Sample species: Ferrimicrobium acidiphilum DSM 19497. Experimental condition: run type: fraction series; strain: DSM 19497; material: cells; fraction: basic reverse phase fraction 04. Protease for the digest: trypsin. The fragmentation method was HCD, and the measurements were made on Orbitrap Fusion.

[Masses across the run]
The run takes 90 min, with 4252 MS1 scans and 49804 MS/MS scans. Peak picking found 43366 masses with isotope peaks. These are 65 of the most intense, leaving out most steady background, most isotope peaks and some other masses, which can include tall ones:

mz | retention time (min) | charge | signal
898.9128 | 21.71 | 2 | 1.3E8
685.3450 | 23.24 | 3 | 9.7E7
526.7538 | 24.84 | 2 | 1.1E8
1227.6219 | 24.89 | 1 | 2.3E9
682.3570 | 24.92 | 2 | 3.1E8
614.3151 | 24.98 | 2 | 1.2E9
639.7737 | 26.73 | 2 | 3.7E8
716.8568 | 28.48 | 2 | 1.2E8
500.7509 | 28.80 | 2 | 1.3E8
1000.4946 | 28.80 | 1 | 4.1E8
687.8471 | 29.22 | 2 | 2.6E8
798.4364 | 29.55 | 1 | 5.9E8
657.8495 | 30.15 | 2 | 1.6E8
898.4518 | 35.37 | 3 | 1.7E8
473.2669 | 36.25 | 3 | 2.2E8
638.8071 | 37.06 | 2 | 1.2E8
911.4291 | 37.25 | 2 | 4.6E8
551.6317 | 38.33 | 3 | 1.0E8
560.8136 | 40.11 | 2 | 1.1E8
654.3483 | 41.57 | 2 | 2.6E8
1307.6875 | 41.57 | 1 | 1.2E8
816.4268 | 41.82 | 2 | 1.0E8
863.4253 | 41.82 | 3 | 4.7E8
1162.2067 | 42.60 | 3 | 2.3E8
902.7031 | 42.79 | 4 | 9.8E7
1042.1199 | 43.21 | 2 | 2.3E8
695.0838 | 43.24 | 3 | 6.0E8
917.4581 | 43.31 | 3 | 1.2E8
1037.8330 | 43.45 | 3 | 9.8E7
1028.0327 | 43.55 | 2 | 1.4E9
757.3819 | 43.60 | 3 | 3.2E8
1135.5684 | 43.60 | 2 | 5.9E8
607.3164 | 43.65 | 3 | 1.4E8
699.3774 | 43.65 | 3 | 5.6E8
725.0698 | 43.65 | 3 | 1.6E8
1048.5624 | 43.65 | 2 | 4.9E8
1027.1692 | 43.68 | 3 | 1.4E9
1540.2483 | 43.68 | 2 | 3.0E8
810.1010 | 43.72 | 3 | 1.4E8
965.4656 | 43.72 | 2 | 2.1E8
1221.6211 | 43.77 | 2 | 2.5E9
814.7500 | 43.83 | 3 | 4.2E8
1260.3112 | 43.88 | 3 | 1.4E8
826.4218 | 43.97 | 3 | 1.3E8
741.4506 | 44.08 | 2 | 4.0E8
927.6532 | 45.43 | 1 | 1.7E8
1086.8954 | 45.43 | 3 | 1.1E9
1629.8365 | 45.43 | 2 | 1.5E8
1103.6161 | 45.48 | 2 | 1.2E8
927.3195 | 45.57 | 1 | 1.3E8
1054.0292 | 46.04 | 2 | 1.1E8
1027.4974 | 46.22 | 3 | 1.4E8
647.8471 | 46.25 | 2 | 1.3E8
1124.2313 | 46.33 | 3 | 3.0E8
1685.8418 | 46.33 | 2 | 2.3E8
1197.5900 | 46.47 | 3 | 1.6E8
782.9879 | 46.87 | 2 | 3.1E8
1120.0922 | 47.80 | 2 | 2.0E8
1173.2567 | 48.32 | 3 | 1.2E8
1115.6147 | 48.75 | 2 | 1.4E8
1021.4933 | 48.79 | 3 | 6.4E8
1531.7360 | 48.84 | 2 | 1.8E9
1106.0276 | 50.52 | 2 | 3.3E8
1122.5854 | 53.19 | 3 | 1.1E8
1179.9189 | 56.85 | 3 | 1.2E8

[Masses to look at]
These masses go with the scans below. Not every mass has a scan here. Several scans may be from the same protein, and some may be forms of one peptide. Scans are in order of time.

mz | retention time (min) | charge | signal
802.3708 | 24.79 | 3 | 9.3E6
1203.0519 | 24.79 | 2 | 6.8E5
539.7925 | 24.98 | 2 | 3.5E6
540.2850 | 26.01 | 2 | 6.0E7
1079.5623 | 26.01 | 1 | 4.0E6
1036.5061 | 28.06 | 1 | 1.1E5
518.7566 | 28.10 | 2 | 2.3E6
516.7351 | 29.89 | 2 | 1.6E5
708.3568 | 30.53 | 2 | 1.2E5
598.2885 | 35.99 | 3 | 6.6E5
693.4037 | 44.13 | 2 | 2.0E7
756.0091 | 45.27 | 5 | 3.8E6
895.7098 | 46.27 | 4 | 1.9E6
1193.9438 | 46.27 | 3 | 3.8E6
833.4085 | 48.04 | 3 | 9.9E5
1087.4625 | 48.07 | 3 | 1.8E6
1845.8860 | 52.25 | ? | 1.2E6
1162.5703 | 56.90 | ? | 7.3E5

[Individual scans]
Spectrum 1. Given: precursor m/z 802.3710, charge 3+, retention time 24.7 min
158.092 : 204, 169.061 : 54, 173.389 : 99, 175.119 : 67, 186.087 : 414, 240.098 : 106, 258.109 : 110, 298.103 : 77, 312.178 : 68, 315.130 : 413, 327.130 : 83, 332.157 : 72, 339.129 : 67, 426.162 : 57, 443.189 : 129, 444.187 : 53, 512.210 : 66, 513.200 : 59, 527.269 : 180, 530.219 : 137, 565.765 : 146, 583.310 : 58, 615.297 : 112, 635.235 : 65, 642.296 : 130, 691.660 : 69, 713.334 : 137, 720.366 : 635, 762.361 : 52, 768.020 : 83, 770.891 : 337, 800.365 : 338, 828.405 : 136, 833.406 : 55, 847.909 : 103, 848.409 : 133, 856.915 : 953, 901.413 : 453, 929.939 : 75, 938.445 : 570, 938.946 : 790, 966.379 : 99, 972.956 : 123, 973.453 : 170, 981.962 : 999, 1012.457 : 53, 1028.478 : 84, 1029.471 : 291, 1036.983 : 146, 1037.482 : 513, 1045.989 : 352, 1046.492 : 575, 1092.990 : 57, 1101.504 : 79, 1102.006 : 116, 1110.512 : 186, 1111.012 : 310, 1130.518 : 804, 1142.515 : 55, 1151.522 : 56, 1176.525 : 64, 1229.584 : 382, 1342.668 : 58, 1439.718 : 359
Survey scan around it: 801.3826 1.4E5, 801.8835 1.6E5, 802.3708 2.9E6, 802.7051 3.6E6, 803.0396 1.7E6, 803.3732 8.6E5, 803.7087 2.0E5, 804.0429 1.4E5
Fragment assignments: 175.119 (y1 +R); 312.178 (y2 +H); 527.269 (y4 +SQ); 642.296 (y5 +D); 713.334 (y6 +A); 800.365 (y7 +S); 901.413 (y8 +T); 1029.471 (y9 +Q); 1130.518 (y10 +T); 565.765 (y10++); 1229.584 (y11 +V); 615.297 (y11++); 1342.668 (y12 +I); 1439.718 (y13 +P); 720.366 (y13++); 770.891 (y14++ +T); 828.405 (y15++ +D); 856.915 (y16++ +G); 938.445 (y17++ +Y); 981.962 (y18++ +S); 1045.989 (y19++ +Q); 1110.512 (y20++ +E); 186.087 (b2 +NA); 315.130 (b3 +E); 443.189 (b4 +Q); 530.219 (b5 +S); 966.379 (b9); 1176.525 (b11 +PI); 847.909 (y16-H2O++); 848.409 (y16-NH3++); 929.939 (y17-NH3++); 972.956 (y18-H2O++); 973.453 (y18-NH3++); 1036.983 (y19-H2O++); 1037.482 (y19-NH3++); 1101.504 (y20-H2O++); 1102.006 (y20-NH3++); 169.061 (b2-NH3); 298.103 (b3-NH3); 426.162 (b4-NH3); 512.210 (b5-H2O); 158.092 (a2); 240.098 (int. EQ-H2O); 258.109 (int. EQ); 938.946 (y17++ isotope); 1046.492 (y19++ isotope); 1111.012 (y20++ isotope)
Proposed sequence: NAEQSYGDTPIVTQTSADSQHR (prob. 99%)
From: Long-chain-fatty-acid--CoA ligase (FEAC_00250, A0A0D8FY06)

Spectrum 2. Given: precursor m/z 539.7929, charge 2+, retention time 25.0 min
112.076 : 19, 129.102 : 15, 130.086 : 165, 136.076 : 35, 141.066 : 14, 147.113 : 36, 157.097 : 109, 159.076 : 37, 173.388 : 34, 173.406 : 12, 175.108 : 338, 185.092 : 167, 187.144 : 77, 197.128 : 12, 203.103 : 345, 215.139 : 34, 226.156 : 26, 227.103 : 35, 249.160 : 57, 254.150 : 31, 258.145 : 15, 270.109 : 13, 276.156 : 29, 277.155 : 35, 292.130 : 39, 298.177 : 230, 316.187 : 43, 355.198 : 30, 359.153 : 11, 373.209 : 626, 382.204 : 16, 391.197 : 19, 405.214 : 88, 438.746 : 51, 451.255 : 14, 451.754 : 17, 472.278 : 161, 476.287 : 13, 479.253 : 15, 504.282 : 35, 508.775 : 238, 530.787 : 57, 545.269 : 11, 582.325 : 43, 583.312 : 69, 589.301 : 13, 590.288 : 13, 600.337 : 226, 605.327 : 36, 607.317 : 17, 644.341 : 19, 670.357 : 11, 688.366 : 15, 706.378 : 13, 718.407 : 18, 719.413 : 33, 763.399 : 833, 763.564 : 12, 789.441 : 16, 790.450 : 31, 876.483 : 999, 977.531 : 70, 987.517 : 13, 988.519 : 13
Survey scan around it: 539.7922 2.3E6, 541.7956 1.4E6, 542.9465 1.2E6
Fragment assignments: 147.113 (y1 +K); 276.156 (y2 +E); 373.209 (y3 +P); 472.278 (y4 +V); 600.337 (y5 +Q); 763.399 (y6 +Y); 382.204 (y6++); 876.483 (y7 +L); 438.746 (y7++); 977.531 (y8 +T); 203.103 (b2 +TT); 316.187 (b3 +L); 479.253 (b4 +Y); 706.378 (b6 +QV); 129.102 (y1-H2O); 130.086 (y1-NH3); 258.145 (y2-H2O); 355.198 (y3-H2O); 582.325 (y5-H2O); 583.312 (y5-NH3); 185.092 (b2-H2O); 298.177 (b3-H2O); 589.301 (b5-H2O); 590.288 (b5-NH3); 688.366 (b6-H2O); 175.108 (a2); 451.255 (a4); 530.787 (precursor-H2O++); 187.144 (int. TL-CO); 197.128 (int. VP); 215.139 (int. TL); 227.103 (int. PE); 249.160 (int. LY-CO); 277.155 (int. LY); 292.130 (int. YQ); 391.197 (int. YQV); 405.214 (int. LYQ); 504.282 (int. LYQV); 136.076 (Y immonium)
Proposed sequence: TTLYQVPEK (prob. 99%)
From: Uncharacterized protein (FEAC_24950, A0A0D8FU75)

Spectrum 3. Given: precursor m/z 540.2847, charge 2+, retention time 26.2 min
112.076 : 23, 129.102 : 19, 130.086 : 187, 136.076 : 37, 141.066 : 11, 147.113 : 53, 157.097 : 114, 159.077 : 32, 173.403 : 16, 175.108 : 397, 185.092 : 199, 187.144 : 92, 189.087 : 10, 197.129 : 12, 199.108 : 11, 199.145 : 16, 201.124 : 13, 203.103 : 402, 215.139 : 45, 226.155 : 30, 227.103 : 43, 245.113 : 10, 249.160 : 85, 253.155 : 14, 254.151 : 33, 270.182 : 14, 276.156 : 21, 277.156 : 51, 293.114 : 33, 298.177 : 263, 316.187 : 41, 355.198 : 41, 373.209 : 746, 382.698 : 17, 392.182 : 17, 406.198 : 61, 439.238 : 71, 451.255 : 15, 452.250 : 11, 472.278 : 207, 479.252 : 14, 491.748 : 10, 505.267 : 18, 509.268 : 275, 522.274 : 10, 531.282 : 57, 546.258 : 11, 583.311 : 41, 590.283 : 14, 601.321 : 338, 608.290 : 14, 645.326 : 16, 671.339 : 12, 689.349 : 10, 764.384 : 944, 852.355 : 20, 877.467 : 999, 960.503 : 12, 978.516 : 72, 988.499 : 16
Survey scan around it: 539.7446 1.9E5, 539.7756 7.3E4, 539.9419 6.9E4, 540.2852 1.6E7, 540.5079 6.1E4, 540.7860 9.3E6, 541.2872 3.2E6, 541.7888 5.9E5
Relative to scan 2, the neutral mass is about 0.98 Da heavier. Shared peaks include scan 2's b2, b3, b4, y1, y2, y3 and y4. Moved by the same mass, divided by the ion's charge: scan 2's y5 to 601.321, y6 to 764.384, y6++ to 382.698, y7 to 877.467, y7++ to 439.238.
Fragment assignments: 147.113 (y1 +K); 276.156 (y2 +E); 373.209 (y3 +P); 472.278 (y4 +V); 601.321 (y5 +Q(deam)); 764.384 (y6 +Y); 382.698 (y6++); 877.467 (y7 +L); 439.238 (y7++); 978.516 (y8 +T); 203.103 (b2 +TT); 316.187 (b3 +L); 479.252 (b4 +Y); 608.290 (b5 +Q(deam)); 129.102 (y1-H2O); 130.086 (y1-NH3); 355.198 (y3-H2O); 583.311 (y5-H2O); 960.503 (y8-H2O); 185.092 (b2-H2O); 298.177 (b3-H2O); 590.283 (b5-H2O); 689.349 (b6-H2O); 175.108 (a2); 451.255 (a4); 531.282 (precursor-H2O++); 187.144 (int. TL-CO); 197.129 (int. VP); 199.108 (int. PE-CO); 215.139 (int. TL); 227.103 (int. PE); 249.160 (int. LY-CO); 277.156 (int. LY); 293.114 (int. YQ(deam)); 392.182 (int. YQ(deam)V); 406.198 (int. LYQ(deam)); 505.267 (int. LYQ(deam)V); 136.076 (Y immonium)
Proposed sequence: TTLYQ(deam)VPEK (prob. 99%)
From: Uncharacterized protein (FEAC_24950, A0A0D8FU75)

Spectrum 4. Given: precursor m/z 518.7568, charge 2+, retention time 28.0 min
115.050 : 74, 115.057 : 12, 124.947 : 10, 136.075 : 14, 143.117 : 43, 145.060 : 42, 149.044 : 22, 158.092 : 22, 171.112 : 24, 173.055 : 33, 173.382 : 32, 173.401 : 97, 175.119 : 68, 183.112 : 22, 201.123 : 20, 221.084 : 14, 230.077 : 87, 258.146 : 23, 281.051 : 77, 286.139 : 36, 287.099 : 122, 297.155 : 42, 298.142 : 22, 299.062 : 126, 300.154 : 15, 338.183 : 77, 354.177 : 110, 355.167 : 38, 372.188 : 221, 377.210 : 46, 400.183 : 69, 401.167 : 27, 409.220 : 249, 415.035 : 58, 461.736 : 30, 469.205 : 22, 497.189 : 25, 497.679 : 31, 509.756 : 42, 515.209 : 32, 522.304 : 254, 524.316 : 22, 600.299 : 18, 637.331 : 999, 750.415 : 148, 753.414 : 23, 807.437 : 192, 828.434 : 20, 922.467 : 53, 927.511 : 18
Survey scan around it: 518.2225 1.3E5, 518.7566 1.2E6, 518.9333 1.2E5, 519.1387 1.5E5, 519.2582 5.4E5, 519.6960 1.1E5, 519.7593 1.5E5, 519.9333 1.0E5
Fragment assignments: 175.119 (y1 +R); 338.183 (y2 +Y); 409.220 (y3 +A); 522.304 (y4 +I); 637.331 (y5 +D); 750.415 (y6 +I); 807.437 (y7 +G); 922.467 (y8 +N(deam)); 461.736 (y8++); 115.050 (b2 +GG); 230.077 (b3 +N(deam)); 287.099 (b4 +G); 400.183 (b5 +I); 515.209 (b6 +D); 158.092 (y1-NH3); 372.188 (a5); 509.756 (precursor-H2O++); 143.117 (int. GI-CO); 145.060 (int. GN(deam)-CO); 171.112 (int. GI); 173.055 (int. GN(deam)); 286.139 (int. N(deam)GI); 300.154 (int. DIA); 401.167 (int. N(deam)GID); 136.075 (Y immonium)
Proposed sequence: GGN(deam)GIDIAYR (prob. 99%)
From: Acetophenone carboxylase delta subunit (apc4, A0A0D8FXP2)

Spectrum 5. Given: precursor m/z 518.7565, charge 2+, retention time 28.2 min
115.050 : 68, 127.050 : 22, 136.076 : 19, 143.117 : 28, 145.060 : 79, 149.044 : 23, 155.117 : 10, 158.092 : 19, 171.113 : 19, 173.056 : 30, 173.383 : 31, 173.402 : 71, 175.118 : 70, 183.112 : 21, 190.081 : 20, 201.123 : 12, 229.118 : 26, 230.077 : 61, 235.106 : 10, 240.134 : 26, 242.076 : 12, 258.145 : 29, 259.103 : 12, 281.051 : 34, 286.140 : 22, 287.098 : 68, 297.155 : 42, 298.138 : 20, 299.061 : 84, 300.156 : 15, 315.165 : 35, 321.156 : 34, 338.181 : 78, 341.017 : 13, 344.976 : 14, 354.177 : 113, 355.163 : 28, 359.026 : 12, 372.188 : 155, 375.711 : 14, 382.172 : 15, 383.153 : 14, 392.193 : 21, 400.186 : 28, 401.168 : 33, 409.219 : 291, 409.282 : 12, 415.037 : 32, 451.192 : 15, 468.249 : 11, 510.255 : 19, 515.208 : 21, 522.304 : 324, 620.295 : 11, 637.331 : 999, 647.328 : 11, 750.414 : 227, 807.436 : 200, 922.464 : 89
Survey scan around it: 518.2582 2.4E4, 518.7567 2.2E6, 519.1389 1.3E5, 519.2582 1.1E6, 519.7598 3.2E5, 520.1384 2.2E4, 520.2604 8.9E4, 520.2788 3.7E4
The same precursor as scan 4 and at about the same time. Shared peaks include that scan's y1, y2, y3, y4, y5, y6, y7 and y8.
Fragment assignments: 175.118 (y1 +R); 338.181 (y2 +Y); 409.219 (y3 +A); 522.304 (y4 +I); 637.331 (y5 +D); 750.414 (y6 +I); 375.711 (y6++); 807.436 (y7 +G); 922.464 (y8 +N(deam)); 115.050 (b2 +GG); 230.077 (b3 +N(deam)); 287.098 (b4 +G); 400.186 (b5 +I); 515.208 (b6 +D); 158.092 (y1-NH3); 321.156 (y2-NH3); 392.193 (y3-NH3); 382.172 (b5-H2O); 383.153 (b5-NH3); 259.103 (a4); 372.188 (a5); 143.117 (int. GI-CO); 145.060 (int. GN(deam)-CO); 171.113 (int. GI); 173.056 (int. GN(deam)); 201.123 (int. ID-CO); 229.118 (int. ID); 235.106 (int. AY); 286.140 (int. N(deam)GI); 300.156 (int. DIA); 401.168 (int. N(deam)GID); 136.076 (Y immonium)
Proposed sequence: GGN(deam)GIDIAYR (prob. 99%)
From: Acetophenone carboxylase delta subunit (apc4, A0A0D8FXP2)

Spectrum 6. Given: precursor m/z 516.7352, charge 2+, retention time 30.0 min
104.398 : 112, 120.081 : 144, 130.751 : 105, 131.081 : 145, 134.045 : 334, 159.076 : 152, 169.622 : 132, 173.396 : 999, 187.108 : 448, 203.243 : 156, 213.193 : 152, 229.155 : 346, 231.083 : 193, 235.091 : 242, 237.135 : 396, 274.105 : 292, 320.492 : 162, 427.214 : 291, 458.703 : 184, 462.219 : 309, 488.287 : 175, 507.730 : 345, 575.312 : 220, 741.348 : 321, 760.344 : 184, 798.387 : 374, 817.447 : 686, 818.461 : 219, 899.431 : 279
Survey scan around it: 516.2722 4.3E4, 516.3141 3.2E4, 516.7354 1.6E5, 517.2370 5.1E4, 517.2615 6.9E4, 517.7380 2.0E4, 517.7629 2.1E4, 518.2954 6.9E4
Fragment assignments: 134.045 (y1 +D); 235.091 (y2 +T); 237.135 (b2 +VH); 741.348 (b6); 798.387 (b7 +G); 899.431 (b8 +T); 274.105 (y3-H2O); 507.730 (precursor-H2O++); 120.081 (F immonium)
Proposed sequence: VHLDFEGTD (prob. 98%)
From: Acetophenone carboxylase delta subunit (apc4, A0A0D8FXP2)

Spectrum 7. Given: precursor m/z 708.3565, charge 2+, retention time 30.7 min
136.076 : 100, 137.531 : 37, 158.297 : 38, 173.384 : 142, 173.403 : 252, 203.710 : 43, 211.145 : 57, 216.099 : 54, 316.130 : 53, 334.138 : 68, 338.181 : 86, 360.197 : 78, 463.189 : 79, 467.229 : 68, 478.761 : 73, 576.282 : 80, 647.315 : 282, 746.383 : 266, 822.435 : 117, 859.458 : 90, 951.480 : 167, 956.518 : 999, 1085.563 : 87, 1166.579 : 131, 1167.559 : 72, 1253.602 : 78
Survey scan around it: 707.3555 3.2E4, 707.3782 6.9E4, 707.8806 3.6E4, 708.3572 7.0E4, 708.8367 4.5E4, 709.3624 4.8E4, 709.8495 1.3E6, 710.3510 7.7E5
Fragment assignments: 859.458 (b7); 956.518 (b8 +P); 1085.563 (b9 +E)
Proposed sequence: LLELFQDPETNP (prob. 35%); or something else (prob. 65%)
From: Chromosome partition protein Smc (smc4, A0A0D8FQF5), if the peptide is right

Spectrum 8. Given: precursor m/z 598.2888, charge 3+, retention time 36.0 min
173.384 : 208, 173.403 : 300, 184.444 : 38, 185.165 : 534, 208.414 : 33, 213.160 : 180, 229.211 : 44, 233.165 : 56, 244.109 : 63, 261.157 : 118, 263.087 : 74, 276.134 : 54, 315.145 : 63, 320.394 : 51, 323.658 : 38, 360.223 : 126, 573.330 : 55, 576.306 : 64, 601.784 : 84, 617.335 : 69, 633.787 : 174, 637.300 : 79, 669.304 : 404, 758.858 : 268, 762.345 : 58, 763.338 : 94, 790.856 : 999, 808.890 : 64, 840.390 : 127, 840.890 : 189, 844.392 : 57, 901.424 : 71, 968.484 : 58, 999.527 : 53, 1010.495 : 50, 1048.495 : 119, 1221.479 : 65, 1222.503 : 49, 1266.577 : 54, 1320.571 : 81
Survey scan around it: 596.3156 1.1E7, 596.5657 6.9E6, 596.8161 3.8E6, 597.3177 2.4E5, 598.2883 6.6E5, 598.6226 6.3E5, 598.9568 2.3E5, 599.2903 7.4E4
Fragment assignments: 261.157 (y3 +GGK); 360.223 (y4 +V); 576.306 (y6 +TD); 901.424 (y9 +GHM); 1048.495 (y10 +F); 1266.577 (y12 +AM(ox)); 633.787 (y12++); 669.304 (y13++ +A); 762.345 (y14++ +W); 790.856 (y15++ +G); 840.390 (y16++ +V); 213.160 (b2 +IV); 601.784 (y12-CH4SO++); 1320.571 (y13-NH3); 758.858 (y15-CH4SO++); 185.165 (a2); 244.109 (int. GW); 315.145 (int. GWA); 840.890 (y16++ isotope)
Proposed sequence: IVGWAAM(ox)FGHMTDVGGK (prob. 99%)
From: Acetophenone carboxylase delta subunit (apc4, A0A0D8FXP2)

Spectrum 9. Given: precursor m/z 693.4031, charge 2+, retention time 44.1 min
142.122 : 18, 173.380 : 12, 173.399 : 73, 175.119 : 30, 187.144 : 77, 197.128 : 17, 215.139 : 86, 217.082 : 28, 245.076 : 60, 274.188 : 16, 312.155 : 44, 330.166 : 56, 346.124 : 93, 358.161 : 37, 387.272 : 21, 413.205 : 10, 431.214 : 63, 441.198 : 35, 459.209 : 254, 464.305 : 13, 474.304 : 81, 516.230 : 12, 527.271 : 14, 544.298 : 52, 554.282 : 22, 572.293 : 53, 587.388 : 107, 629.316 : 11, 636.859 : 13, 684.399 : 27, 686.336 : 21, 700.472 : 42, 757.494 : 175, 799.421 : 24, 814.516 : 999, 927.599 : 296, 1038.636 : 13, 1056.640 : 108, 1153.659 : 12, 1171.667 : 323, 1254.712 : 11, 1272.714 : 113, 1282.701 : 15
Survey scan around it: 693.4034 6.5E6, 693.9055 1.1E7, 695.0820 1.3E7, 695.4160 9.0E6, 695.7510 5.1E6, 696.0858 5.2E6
Fragment assignments: 175.119 (y1 +R); 274.188 (y2 +V); 387.272 (y3 +L); 474.304 (y4 +S); 587.388 (y5 +L); 700.472 (y6 +L); 757.494 (y7 +G); 814.516 (y8 +G); 927.599 (y9 +I); 464.305 (y9++); 1056.640 (y10 +E); 1171.667 (y11 +D); 1272.714 (y12 +T); 636.859 (y12++); 215.139 (b2 +IT); 330.166 (b3 +D); 459.209 (b4 +E); 572.293 (b5 +I); 629.316 (b6 +G); 686.336 (b7 +G); 799.421 (b8 +L); 1038.636 (y10-H2O); 1153.659 (y11-H2O); 1254.712 (y12-H2O); 197.128 (b2-H2O); 312.155 (b3-H2O); 441.198 (b4-H2O); 554.282 (b5-H2O); 187.144 (a2); 431.214 (a4); 544.298 (a5); 684.399 (precursor-H2O++); 217.082 (int. TD); 245.076 (int. DE); 346.124 (int. TDE); 358.161 (int. DEI)
Proposed sequence: ITDEIGGLLSLVR (prob. 99%)
From: Cell wall synthesis protein Wag31 (divIVA, A0A0D8FTM7)

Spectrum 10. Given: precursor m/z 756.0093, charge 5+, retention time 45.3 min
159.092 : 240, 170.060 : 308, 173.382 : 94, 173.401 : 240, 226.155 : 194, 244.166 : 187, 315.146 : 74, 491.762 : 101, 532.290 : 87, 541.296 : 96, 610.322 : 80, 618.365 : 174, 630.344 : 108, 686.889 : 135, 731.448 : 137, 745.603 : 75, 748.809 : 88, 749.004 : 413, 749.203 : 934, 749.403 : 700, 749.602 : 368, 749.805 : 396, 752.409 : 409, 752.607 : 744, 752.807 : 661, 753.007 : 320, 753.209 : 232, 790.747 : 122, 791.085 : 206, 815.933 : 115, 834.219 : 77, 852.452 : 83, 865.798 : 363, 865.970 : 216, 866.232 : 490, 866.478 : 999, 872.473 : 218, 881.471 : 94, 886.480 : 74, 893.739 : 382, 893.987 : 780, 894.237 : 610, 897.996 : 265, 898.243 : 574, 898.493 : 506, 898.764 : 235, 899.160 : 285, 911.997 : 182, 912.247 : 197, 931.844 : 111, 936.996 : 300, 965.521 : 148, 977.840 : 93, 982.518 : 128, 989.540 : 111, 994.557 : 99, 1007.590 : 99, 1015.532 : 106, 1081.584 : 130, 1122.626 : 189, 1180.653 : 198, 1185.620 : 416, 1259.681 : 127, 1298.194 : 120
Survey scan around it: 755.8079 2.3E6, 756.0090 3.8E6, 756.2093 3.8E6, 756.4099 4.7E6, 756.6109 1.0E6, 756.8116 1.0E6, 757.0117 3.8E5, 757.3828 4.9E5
Fragment assignments: 244.166 (y2 +PK); 618.365 (y6); 731.448 (y7 +L); 1007.590 (y9 +YL); 1122.626 (y10 +D); 1259.681 (y11 +H); 630.344 (y11++); 686.889 (y12++ +I); 815.933 (y14++ +EE); 872.473 (y15++ +L); 936.996 (y16++ +E); 1185.620 (y21++); 790.747 (y21+++); 1298.194 (y23++ +PK); 865.798 (y23+++); 931.844 (y25+++ +VV); 965.521 (y26+++ +T); 315.146 (b2 +WQ); 881.471 (b7); 982.518 (b8 +T); 491.762 (b8++); 1081.584 (b9 +V); 541.296 (b9++); 1180.653 (b10 +V); 977.840 (b25+++); 1015.532 (b26+++ +L); 226.155 (y2-H2O); 532.290 (b9-H2O++); 886.480 (b16-H2O++); 752.409 (precursor-NH3^5); 610.322 (int. PKPGET); 159.092 (W immonium); 752.607 (precursor-NH3^5 isotope); 752.807 (precursor-NH3^5 2nd isotope); 753.007 (precursor-NH3^5 3rd isotope); 791.085 (y21+++ isotope)
Proposed sequence: WQERPLATVVPKPGETIELEEIHDYLLGLGFPK via the M+1 peak (prob. 99%)
From: Long-chain-fatty-acid--CoA ligase (FEAC_00250, A0A0D8FY06)

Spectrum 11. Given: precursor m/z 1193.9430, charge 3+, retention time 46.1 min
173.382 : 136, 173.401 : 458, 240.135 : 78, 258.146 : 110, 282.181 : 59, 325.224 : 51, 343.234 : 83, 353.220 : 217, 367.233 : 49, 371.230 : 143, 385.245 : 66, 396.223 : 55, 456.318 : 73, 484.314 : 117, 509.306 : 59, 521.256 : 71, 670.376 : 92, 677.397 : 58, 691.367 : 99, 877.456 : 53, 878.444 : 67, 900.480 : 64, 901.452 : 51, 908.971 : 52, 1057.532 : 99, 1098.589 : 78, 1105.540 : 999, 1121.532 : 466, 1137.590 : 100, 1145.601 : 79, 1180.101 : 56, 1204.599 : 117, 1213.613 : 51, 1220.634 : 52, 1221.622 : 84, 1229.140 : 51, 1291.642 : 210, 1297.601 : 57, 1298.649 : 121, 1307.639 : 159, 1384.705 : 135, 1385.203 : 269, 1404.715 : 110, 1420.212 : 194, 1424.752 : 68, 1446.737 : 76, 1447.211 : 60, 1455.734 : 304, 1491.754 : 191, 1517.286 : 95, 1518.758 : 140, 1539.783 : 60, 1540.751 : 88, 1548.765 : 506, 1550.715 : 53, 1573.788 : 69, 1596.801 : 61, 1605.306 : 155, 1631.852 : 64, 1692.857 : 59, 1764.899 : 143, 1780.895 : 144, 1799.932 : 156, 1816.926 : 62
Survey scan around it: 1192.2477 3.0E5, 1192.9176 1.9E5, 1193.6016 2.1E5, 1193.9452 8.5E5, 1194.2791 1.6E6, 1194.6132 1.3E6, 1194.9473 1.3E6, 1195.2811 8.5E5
Fragment assignments: 521.256 (y5); 691.367 (y7 +GL); 877.456 (y8 +W); 1105.540 (y10 +PM); 1204.599 (y11 +V); 1291.642 (y12 +S); 1404.715 (y13 +L); 1518.758 (y14 +N); 1631.852 (y15 +L); 1799.932 (y17 +PA); 900.480 (y17++); 1213.613 (y23++); 1298.649 (y25++ +GI); 1384.705 (y27++ +GN(deam)); 1420.212 (y28++ +A); 1455.734 (y29++ +A); 1548.765 (y31++ +N(deam)A); 1605.306 (y32++ +L); 258.146 (b3 +AVS); 371.230 (b4 +L); 484.314 (b5 +L); 670.376 (b7 +N(deam)A); 1780.895 (b19); 1573.788 (b32++); 1447.211 (y29-NH3++); 1539.783 (y31-H2O++); 1596.801 (y32-NH3++); 240.135 (b3-H2O); 353.220 (b4-H2O); 1137.590 (b13-NH3); 1446.737 (b16-NH3); 1692.857 (b18-NH3); 1180.101 (b25-NH3++); 1229.140 (b26-H2O++); 343.234 (a4); 456.318 (a5); 282.181 (int. PAL); 396.223 (int. PALN); 509.306 (int. PALNL); 1385.203 (y27++ isotope)
Proposed sequence: AVSLLN(deam)AAAGN(deam)GIAHTM(ox)VAPALNLSVPMWGLSGTEK (prob. 85%); or something else (prob. 15%)
From: Uncharacterized protein (FEAC_24950, A0A0D8FU75)

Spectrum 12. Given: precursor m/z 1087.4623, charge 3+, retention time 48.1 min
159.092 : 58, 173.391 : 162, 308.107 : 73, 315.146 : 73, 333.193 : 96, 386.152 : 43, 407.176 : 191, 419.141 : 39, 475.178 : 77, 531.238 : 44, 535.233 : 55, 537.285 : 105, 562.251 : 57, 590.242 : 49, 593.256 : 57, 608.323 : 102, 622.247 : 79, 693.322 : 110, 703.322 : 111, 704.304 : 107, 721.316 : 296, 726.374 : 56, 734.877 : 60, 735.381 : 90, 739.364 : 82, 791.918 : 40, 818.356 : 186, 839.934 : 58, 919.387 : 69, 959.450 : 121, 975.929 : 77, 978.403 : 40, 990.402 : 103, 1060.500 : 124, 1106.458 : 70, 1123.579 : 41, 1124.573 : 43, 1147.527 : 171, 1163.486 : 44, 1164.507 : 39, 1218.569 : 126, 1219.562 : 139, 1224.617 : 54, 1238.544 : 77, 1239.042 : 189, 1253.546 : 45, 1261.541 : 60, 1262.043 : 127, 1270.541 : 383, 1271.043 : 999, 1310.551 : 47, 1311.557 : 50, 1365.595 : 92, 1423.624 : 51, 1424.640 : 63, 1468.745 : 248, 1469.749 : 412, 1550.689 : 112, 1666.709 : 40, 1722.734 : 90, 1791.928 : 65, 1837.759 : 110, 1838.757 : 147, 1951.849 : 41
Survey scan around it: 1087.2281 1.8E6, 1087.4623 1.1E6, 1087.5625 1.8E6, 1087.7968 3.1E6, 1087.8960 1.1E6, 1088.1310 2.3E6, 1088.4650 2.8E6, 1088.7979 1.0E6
Fragment assignments: 333.193 (y2 +WK); 537.285 (y4 +GF); 608.323 (y5 +A); 739.364 (y6 +M); 959.450 (y8 +GY); 1060.500 (y9 +T); 1147.527 (y10 +S); 1218.569 (y11 +A); 1365.595 (y12 +M(ox)); 1550.689 (y15 +GGA); 1722.734 (y17 +GN(deam)); 1837.759 (y18 +N(deam)); 919.387 (y18++); 975.929 (y19++ +L); 1270.541 (y25++); 315.146 (b2 +WQ); 475.178 (b3 +C(cam)); 622.247 (b4 +F); 721.316 (b5 +V); 978.403 (b7 +PC(cam)); 1106.458 (b9 +GA); 1163.486 (b10 +G); 1310.551 (b11 +F); 1423.624 (b12 +L); 1238.544 (y25-CH4SO++); 1261.541 (y25-H2O++); 1262.043 (y25-NH3++); 1311.557 (y26-NH3++); 693.322 (a5); 308.107 (int. C(cam)F); 386.152 (int. PC(cam)GA); 407.176 (int. C(cam)FV); 535.233 (int. QC(cam)FV); 590.242 (int. PC(cam)GAGF); 159.092 (W immonium); 1219.562 (y11 isotope); 1239.042 (y25-CH4SO++ isotope); 1271.043 (y25++ isotope); 1838.757 (y18 isotope)
Proposed sequence: WQC(cam)FVPC(cam)GAGFLN(deam)GN(deam)GGAM(ox)ASTGYMAGFWK (prob. 98%)
From: Uncharacterized protein (FEAC_24950, A0A0D8FU75)

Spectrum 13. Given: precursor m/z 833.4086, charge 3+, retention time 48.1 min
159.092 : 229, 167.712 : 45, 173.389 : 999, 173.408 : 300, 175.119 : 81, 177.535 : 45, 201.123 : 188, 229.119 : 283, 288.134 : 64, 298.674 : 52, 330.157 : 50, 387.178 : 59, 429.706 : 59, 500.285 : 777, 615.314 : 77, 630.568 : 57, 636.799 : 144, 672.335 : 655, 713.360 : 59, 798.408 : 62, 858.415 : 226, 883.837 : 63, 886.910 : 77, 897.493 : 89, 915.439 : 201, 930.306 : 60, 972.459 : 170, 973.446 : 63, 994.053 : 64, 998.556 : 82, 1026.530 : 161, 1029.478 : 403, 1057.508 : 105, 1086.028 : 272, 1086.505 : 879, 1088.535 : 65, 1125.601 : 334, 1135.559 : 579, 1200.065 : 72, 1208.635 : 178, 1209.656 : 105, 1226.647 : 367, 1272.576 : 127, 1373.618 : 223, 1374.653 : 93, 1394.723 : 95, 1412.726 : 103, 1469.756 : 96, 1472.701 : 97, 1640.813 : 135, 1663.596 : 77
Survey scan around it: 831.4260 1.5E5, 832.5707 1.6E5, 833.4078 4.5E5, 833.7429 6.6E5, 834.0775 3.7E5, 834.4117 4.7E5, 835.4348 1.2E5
Fragment assignments: 175.119 (y1 +R); 500.285 (y4 +PLD); 615.314 (y5 +D); 672.335 (y6 +G); 858.415 (y7 +W); 429.706 (y7++); 915.439 (y8 +G); 972.459 (y9 +G); 1029.478 (y10 +G); 1086.505 (y11 +G); 1272.576 (y12 +W); 636.799 (y12++); 1373.618 (y13 +T); 1472.701 (y14 +V); 886.910 (y16++ +HY); 1057.508 (y19++ +DIL); 1086.028 (y20++ +G); 1135.559 (y21++ +V); 1200.065 (y22++ +E); 229.119 (b2 +VE); 1026.530 (b9); 1125.601 (b10 +V); 1226.647 (b11 +T); 1412.726 (b12 +W); 1469.756 (b13 +G); 1640.813 (b16 +GGG); 1208.635 (b11-H2O); 1394.723 (b12-H2O); 201.123 (a2); 288.134 (int. TW); 159.092 (W immonium)
Proposed sequence: VEVGDILHYVTWGGGGWGDPLDR (prob. 99%)
From: Acetophenone carboxylase delta subunit (apc4, A0A0D8FXP2)

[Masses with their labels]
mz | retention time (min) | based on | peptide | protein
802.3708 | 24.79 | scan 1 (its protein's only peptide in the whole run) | NAEQSYGDTPIVTQTSADSQHR | Long-chain-fatty-acid--CoA ligase (A0A0D8FY06) (rests on one peptide)
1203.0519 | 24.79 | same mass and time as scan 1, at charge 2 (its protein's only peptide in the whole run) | NAEQSYGDTPIVTQTSADSQHR | Long-chain-fatty-acid--CoA ligase (A0A0D8FY06) (rests on one peptide)
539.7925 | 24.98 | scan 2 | TTLYQVPEK | Uncharacterized protein (A0A0D8FU75)
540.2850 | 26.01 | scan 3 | TTLYQ(deam)VPEK | Uncharacterized protein (A0A0D8FU75)
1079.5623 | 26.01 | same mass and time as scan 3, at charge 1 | TTLYQ(deam)VPEK | Uncharacterized protein (A0A0D8FU75)
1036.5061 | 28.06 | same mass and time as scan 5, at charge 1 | GGN(deam)GIDIAYR | apc4
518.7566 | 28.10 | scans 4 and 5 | GGN(deam)GIDIAYR | apc4
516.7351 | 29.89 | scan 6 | VHLDFEGTD | apc4
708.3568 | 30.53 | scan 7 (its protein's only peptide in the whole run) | LLELFQDPETNP (only a guess) | smc4, if the peptide is right (rests on one peptide)
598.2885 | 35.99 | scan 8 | IVGWAAM(ox)FGHMTDVGGK | apc4
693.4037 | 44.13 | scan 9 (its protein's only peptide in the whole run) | ITDEIGGLLSLVR | divIVA (rests on one peptide)
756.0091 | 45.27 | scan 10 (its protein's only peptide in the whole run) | WQERPLATVVPKPGETIELEEIHDYLLGLGFPK via the M+1 peak | Long-chain-fatty-acid--CoA ligase (A0A0D8FY06) (rests on one peptide)
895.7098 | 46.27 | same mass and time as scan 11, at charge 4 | AVSLLN(deam)AAAGN(deam)GIAHTM(ox)VAPALNLSVPMWGLSGTEK | Uncharacterized protein (A0A0D8FU75)
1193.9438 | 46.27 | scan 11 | AVSLLN(deam)AAAGN(deam)GIAHTM(ox)VAPALNLSVPMWGLSGTEK | Uncharacterized protein (A0A0D8FU75)
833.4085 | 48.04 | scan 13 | VEVGDILHYVTWGGGGWGDPLDR | apc4
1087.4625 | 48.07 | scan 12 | WQC(cam)FVPC(cam)GAGFLN(deam)GN(deam)GGAM(ox)ASTGYMAGFWK | Uncharacterized protein (A0A0D8FU75)
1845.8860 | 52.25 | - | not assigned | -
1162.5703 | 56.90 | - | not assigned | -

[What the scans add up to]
- Scans 1 and 10: 2 peptides of Long-chain-fatty-acid--CoA ligase (FEAC_00250, A0A0D8FY06). These scans cover residues 14-35 and 463-495 of its 527 residues.
- Scans 2, 3, 11 and 12: 3 peptides of Uncharacterized protein (FEAC_24950, A0A0D8FU75). These scans cover residues 81-89, 127-162 and 194-223 of its 226 residues.
- Scans 4, 5, 6, 8 and 13: 4 peptides of Acetophenone carboxylase delta subunit (apc4, A0A0D8FXP2). These scans cover residues 122-138, 273-281, 451-460 and 513-535 of its 619 residues.